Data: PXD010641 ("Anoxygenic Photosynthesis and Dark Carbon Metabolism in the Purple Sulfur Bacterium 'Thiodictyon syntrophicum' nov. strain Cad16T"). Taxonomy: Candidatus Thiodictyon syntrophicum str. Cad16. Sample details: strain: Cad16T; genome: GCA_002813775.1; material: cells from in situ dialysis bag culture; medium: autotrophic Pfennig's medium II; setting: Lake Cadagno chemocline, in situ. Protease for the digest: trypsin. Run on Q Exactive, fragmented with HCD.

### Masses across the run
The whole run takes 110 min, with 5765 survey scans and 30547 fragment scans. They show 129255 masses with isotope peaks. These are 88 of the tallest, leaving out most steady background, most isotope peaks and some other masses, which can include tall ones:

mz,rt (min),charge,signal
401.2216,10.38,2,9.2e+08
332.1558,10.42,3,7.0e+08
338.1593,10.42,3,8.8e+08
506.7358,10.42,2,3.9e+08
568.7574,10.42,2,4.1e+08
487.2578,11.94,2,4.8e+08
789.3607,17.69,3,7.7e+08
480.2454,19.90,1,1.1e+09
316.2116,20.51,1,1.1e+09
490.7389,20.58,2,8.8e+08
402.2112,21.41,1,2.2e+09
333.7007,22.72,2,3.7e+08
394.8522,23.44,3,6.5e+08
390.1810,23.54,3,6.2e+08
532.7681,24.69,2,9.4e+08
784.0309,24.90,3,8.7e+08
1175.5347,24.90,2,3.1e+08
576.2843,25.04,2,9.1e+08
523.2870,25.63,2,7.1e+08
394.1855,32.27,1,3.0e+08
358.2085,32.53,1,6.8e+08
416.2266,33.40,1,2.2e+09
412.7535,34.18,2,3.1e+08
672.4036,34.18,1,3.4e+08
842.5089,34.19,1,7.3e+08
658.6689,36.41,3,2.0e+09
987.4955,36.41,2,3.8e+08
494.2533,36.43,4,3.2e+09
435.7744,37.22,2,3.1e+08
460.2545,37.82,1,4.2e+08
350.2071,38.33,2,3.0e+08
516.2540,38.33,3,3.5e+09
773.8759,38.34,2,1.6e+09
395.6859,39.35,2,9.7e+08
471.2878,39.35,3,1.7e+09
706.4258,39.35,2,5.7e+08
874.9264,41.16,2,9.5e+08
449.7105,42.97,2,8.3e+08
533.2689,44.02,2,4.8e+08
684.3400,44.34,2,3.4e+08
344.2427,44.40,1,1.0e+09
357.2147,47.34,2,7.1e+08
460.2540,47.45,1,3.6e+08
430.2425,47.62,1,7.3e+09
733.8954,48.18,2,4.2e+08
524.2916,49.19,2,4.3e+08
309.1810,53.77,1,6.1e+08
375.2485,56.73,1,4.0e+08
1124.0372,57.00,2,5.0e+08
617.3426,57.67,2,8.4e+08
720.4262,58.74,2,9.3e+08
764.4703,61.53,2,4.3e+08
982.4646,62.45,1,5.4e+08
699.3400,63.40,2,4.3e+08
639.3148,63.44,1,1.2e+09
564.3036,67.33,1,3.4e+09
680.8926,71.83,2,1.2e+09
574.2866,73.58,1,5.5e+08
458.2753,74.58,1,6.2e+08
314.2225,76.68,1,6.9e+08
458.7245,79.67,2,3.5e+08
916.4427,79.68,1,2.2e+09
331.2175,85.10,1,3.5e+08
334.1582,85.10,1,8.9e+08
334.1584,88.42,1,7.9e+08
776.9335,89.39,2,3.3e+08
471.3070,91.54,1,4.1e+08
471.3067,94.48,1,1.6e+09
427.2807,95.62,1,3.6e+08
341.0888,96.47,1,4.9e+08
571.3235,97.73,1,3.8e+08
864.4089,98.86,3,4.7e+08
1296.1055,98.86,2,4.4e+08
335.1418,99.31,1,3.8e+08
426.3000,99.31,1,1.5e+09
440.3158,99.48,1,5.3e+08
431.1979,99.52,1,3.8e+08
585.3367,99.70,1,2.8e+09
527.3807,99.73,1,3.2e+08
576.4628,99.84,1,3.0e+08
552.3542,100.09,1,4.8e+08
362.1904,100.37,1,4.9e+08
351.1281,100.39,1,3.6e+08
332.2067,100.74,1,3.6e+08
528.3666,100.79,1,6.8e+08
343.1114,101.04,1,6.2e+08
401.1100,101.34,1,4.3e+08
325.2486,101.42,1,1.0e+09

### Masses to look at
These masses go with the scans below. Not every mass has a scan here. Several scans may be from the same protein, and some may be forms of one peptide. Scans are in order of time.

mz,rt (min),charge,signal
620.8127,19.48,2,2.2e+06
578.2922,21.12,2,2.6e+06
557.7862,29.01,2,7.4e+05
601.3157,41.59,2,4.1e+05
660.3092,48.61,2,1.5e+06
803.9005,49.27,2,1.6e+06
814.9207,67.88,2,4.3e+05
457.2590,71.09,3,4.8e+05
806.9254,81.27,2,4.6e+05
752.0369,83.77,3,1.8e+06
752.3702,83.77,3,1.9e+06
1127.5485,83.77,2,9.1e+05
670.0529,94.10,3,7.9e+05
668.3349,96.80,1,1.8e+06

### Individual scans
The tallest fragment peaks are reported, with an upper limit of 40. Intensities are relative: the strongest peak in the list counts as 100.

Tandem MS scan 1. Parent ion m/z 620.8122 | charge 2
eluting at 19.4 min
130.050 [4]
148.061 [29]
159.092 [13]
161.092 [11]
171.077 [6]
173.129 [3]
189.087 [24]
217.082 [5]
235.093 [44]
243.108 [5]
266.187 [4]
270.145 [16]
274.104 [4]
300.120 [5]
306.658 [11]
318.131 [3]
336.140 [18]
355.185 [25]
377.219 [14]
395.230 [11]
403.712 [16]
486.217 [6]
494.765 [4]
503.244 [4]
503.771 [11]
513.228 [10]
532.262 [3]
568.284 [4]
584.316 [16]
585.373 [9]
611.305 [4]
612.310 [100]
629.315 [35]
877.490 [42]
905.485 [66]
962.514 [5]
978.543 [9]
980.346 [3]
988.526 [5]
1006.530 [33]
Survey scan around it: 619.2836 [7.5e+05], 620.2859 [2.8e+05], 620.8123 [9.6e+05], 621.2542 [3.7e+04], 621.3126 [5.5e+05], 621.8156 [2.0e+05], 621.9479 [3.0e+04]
Labelled peaks:
y1	148.061
y2	235.093
y3	336.140
y5	532.262
y6	629.315
b5	612.310
b5++	306.658
b6++	355.185
b7++	403.712
b8	905.485
b9	1006.530
b9++	503.771
y1-H2O	130.050
y2-H2O	217.082
y3-H2O	318.131
y6-H2O	611.305
b9-H2O	988.526
b9-H2O++	494.765
a5	584.316
a8	877.490
a9	978.543
int. TS-CO	161.092
int. TS-H2O	171.077
int. TS	189.087
int. PPVT	395.230
Call: RPETQPPVTSE, probability 0.99
Protein: CrtY (crtY, G3G010, Candidatus Thiodictyon)

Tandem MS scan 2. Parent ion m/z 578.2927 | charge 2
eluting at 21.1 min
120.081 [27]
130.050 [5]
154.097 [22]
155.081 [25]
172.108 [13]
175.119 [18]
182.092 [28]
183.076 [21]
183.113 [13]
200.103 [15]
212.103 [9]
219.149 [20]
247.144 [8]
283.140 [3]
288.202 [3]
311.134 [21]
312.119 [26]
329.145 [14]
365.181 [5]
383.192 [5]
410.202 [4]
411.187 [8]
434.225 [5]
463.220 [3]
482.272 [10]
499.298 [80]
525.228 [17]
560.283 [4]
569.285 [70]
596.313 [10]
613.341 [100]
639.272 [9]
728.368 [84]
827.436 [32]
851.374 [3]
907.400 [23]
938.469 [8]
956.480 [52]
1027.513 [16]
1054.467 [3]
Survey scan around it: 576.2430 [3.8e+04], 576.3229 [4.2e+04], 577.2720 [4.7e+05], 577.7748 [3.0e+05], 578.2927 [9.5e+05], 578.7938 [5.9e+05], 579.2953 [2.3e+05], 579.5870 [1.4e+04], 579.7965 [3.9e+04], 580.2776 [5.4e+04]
Labelled peaks:
y1	175.119
y2	288.202
y4	499.298
y5	613.341
y6	728.368
y7	827.436
y8	956.480
y9	1027.513
b2	200.103
b3	329.145
y4-NH3	482.272
y5-NH3	596.313
y8-H2O	938.469
b2-H2O	182.092
b2-NH3	183.076
b3-H2O	311.134
b3-NH3	312.119
b4-H2O	410.202
b4-NH3	411.187
b5-H2O	525.228
b6-H2O	639.272
a2	172.108
precursor-H2O++	569.285
int. NP	212.103
Call: QAEVDNPNIR, probability 0.99
Protein: CrtY (crtY, G3G010, Candidatus Thiodictyon)

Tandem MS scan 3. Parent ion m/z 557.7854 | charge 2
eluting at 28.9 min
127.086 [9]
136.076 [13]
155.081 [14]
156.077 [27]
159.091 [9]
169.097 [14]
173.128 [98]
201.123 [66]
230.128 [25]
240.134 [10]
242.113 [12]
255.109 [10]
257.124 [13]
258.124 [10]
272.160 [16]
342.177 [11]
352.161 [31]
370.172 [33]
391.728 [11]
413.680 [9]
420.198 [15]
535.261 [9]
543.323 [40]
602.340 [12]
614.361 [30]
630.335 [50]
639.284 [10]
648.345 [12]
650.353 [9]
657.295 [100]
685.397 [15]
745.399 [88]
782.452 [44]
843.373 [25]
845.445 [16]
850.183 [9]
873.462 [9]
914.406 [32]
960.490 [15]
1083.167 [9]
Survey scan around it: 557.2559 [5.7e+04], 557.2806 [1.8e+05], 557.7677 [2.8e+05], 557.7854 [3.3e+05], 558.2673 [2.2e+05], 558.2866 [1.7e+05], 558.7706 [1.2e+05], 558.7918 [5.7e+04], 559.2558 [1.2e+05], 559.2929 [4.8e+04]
Labelled peaks:
y6	535.261
y7	648.345
y8	745.399
y10	873.462
y11	960.490
b2	155.081
b3	242.113
b5	370.172
b5-H2O	352.161
a2	127.086
a5	342.177
Call: GPSGAPIGGPAHP, probability 0.90
Protein: Magnesium protoporphyrin IX methyltransferase (THSYN_31415, A0A2K8UIN1, Candidatus Thiodictyon)

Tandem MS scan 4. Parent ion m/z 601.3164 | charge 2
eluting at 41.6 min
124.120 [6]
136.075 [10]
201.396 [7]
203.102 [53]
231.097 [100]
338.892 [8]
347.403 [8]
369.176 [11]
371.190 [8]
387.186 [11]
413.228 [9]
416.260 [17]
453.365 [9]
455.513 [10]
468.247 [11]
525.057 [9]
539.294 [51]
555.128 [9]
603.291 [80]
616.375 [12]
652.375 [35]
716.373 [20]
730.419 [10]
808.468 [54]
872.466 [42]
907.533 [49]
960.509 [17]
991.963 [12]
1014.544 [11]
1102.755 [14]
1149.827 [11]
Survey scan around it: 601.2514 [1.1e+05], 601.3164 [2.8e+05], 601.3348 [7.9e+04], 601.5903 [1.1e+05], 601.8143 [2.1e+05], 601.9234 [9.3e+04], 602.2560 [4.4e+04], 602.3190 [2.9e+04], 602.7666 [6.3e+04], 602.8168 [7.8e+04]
Labelled peaks:
y5	603.291
y6	716.373
y8	872.466
b2	231.097
b4	387.186
y5-CH4SO	539.294
y6-CH4SO	652.375
y8-CH4SO	808.468
y9-CH4SO	907.533
b4-H2O	369.176
b5-H2O	468.247
a2	203.102
Call: TEVGVLPM(+15.99)PSR, probability 0.99
Protein: CrtY (crtY, G3G010, Candidatus Thiodictyon)

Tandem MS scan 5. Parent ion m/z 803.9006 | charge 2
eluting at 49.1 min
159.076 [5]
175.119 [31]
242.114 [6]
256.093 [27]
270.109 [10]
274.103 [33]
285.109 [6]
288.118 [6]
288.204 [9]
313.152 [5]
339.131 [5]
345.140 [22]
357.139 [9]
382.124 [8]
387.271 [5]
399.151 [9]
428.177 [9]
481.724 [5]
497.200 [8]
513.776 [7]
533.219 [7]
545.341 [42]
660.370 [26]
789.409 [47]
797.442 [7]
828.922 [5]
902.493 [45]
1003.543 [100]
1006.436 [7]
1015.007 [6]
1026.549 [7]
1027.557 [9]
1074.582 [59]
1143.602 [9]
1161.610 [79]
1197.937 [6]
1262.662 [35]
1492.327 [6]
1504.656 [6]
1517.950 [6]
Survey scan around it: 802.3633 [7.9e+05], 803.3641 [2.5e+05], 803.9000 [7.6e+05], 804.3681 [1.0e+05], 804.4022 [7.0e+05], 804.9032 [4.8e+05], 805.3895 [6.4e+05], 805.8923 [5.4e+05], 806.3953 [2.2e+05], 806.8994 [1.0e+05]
Labelled peaks:
y1	175.119
y2	288.204
y3	387.271
y5	545.341
y6	660.370
y7	789.409
y8	902.493
y9	1003.543
y10	1074.582
y11	1161.610
y12	1262.662
b2	159.076
b3	274.103
b4	345.140
b6	533.219
y11-H2O	1143.602
b3-H2O	256.093
b5-H2O	428.177
int. DAT-H2O	270.109
int. DAT	288.118
Call: ASDATSATLEDGTVLR, probability 0.99
Protein: CrtY (crtY, G3G010, Candidatus Thiodictyon)

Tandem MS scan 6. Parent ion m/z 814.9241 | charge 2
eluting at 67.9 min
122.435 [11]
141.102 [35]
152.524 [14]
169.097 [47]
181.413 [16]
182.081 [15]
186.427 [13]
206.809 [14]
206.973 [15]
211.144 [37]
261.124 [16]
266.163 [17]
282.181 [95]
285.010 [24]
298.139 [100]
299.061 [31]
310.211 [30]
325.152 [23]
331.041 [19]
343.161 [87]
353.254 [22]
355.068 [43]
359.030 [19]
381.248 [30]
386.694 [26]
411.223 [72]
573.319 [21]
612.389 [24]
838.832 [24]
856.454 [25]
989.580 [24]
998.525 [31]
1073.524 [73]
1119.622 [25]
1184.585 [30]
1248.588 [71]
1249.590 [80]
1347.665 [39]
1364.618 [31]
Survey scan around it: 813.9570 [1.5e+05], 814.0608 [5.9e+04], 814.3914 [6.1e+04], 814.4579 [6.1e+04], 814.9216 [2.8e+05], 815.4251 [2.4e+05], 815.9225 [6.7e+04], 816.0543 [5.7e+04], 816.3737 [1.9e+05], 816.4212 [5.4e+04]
Labelled peaks:
y12	1248.588
y13	1347.665
b2	169.097
b3	282.181
b4	381.248
y8-CH4SO	856.454
y10-CH4SO	998.525
y12-CH4SO	1184.585
a2	141.102
a4	353.254
int. PLV	310.211
y12 isotope	1249.590
Call: APLVADAAAM(+15.99)GLDIER, probability 0.60
Protein: CrtY (crtY, G3G010, Candidatus Thiodictyon), if the peptide is right

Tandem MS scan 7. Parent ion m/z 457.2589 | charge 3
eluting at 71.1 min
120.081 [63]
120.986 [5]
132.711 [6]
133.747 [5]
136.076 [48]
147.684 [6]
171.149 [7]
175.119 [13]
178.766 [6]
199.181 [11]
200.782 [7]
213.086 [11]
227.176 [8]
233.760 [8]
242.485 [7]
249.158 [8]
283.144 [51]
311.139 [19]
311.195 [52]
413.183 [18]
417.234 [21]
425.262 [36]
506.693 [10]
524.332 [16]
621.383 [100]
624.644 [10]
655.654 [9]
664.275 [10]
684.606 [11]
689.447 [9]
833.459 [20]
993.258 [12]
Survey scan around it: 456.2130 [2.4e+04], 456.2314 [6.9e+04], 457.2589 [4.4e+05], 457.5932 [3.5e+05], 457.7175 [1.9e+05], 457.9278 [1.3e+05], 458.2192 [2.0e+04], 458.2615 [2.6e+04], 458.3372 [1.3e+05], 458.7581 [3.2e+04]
Labelled peaks:
y1	175.119
y3	425.262
y4	524.332
y5	621.383
y5++	311.195
y7	833.459
y7++	417.234
b2	311.139
a2	283.144
int. LL-CO	199.181
int. PD	213.086
int. LL	227.176
imm. F	120.081
imm. Y	136.076
Call: FYLLPDPVIHR, probability 0.99
Protein: CrtY (crtY, G3G010, Candidatus Thiodictyon)

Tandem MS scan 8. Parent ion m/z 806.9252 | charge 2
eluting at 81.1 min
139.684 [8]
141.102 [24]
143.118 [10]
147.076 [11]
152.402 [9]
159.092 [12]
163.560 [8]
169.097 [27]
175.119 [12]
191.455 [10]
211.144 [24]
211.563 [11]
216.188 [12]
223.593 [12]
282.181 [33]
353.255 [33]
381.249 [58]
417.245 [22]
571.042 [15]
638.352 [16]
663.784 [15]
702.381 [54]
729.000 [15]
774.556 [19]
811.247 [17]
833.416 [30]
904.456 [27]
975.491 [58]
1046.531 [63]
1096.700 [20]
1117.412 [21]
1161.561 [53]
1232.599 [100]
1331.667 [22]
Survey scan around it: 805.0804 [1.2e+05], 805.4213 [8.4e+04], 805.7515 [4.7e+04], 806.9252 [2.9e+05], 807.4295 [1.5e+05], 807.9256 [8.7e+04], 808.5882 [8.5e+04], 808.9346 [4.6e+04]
Labelled peaks:
y1	175.119
y3	417.245
y6	702.381
y7	833.416
y8	904.456
y9	975.491
y10	1046.531
y11	1161.561
y12	1232.599
y13	1331.667
b2	169.097
b3	282.181
b4	381.249
b7	638.352
a2	141.102
a4	353.255
int. PL	211.144
Call: APLVADAAAMGLDIER, probability 0.99
Protein: CrtY (crtY, G3G010, Candidatus Thiodictyon)

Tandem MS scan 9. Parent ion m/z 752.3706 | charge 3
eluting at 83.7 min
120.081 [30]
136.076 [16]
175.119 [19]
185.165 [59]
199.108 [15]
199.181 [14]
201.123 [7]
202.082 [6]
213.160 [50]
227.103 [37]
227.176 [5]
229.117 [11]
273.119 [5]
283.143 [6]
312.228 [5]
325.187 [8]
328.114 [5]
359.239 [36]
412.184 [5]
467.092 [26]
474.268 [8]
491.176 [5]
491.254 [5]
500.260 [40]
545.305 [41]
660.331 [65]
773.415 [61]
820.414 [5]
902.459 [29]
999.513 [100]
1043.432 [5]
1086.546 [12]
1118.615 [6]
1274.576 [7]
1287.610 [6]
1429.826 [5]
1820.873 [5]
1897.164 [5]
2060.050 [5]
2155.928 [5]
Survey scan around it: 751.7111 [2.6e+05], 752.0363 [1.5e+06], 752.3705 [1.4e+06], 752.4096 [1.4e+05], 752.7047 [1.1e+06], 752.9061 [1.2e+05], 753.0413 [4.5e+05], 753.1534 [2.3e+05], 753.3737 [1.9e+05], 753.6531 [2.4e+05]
Labelled peaks:
y1	175.119
y3	359.239
y4	474.268
y5	545.305
y6	660.331
y7	773.415
y8	902.459
y9	999.513
y9++	500.260
y10	1086.546
y12	1287.610
b2	213.160
b3	312.228
b7	820.414
y9-H2O++	491.254
a2	185.165
int. PE-CO	199.108
int. VE-CO	201.123
int. SN	202.082
int. PE	227.103
int. VE	229.117
int. TYF	412.184
imm. F	120.081
imm. Y	136.076
Call: VLVEDTYFSNSPEIDADALR as its M+1 isotope, probability 0.99
Protein: CrtY (crtY, G3G010, Candidatus Thiodictyon)

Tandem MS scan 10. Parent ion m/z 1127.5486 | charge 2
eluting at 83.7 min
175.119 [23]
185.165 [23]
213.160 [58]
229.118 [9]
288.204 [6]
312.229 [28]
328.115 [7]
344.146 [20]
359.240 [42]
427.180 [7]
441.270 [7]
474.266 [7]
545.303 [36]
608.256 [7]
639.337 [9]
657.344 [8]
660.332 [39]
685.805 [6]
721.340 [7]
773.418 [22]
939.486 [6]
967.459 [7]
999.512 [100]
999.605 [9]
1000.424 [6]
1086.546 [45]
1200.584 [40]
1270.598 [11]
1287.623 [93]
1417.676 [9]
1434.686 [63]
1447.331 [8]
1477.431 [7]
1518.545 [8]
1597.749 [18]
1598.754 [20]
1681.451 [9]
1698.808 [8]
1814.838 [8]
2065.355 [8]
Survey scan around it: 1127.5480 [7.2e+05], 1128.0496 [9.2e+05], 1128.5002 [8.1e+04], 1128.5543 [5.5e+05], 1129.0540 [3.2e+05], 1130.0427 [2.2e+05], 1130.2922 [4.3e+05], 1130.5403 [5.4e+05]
Labelled peaks:
y1	175.119
y2	288.204
y3	359.240
y4	474.266
y5	545.303
y6	660.332
y7	773.418
y9	999.512
y10	1086.546
y11	1200.584
y12	1287.623
y13	1434.686
y14	1597.749
y15	1698.808
b2	213.160
b3	312.229
b4	441.270
b6	657.344
y12-NH3	1270.598
y13-NH3	1417.676
b6-H2O	639.337
a2	185.165
int. VE	229.118
int. VED	344.146
y14 isotope	1598.754
Call: VLVEDTYFSNSPEIDADALR, probability 0.99
Protein: CrtY (crtY, G3G010, Candidatus Thiodictyon)

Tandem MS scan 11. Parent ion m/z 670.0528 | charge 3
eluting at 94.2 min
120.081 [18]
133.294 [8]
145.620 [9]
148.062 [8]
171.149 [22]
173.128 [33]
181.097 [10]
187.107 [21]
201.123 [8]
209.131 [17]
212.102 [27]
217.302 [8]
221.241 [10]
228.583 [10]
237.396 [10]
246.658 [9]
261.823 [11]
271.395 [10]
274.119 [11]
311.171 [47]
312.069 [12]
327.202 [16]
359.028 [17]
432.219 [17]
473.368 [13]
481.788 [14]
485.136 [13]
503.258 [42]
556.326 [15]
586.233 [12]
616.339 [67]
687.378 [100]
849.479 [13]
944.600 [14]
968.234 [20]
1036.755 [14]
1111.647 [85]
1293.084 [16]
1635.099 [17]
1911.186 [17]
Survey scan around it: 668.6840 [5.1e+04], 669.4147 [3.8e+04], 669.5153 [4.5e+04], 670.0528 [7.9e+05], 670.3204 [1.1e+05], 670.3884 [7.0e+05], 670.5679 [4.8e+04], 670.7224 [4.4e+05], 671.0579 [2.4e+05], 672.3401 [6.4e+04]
Labelled peaks:
y3	432.219
y4	503.258
y5	616.339
y6	687.378
y10	1111.647
y10++	556.326
b3-H2O	212.102
b4-H2O	311.171
int. TV-CO	173.128
int. TV	201.123
Call: GATVVAIDVAPTLIALAQER, probability 0.90
Protein: Magnesium protoporphyrin IX methyltransferase (THSYN_31415, A0A2K8UIN1, Candidatus Thiodictyon)

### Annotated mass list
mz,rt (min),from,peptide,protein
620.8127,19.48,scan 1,RPETQPPVTSE,crtY
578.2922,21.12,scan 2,QAEVDNPNIR,crtY
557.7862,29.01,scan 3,GPSGAPIGGPAHP,Magnesium protoporphyrin IX methyltransferase (A0A2K8UIN1)
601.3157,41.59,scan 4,TEVGVLPM(+15.99)PSR,crtY
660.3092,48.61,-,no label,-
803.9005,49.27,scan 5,ASDATSATLEDGTVLR,crtY
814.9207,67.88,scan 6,APLVADAAAM(+15.99)GLDIER (uncertain),"crtY, if the peptide is right"
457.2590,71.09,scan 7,FYLLPDPVIHR,crtY
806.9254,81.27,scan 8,APLVADAAAMGLDIER,crtY
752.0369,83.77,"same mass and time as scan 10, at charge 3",VLVEDTYFSNSPEIDADALR,crtY
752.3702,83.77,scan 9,VLVEDTYFSNSPEIDADALR as its M+1 isotope,crtY
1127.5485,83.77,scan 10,VLVEDTYFSNSPEIDADALR,crtY
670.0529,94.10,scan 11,GATVVAIDVAPTLIALAQER,Magnesium protoporphyrin IX methyltransferase (A0A2K8UIN1)
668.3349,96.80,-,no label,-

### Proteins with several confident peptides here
- Scans 1, 2, 4, 5, 7, 8, 9 and 10: 7 peptides of CrtY (crtY, G3G010, Candidatus Thiodictyon). These scans cover residues 108-117, 126-141, 207-242, 246-256, 344-354 and 383-393 of its 393 residues. Scan 6 may belong here too.
- Scans 3 and 11: 2 peptides of Magnesium protoporphyrin IX methyltransferase (THSYN_31415, A0A2K8UIN1, Candidatus Thiodictyon). These scans cover residues 83-102 and 233-245 of its 245 residues.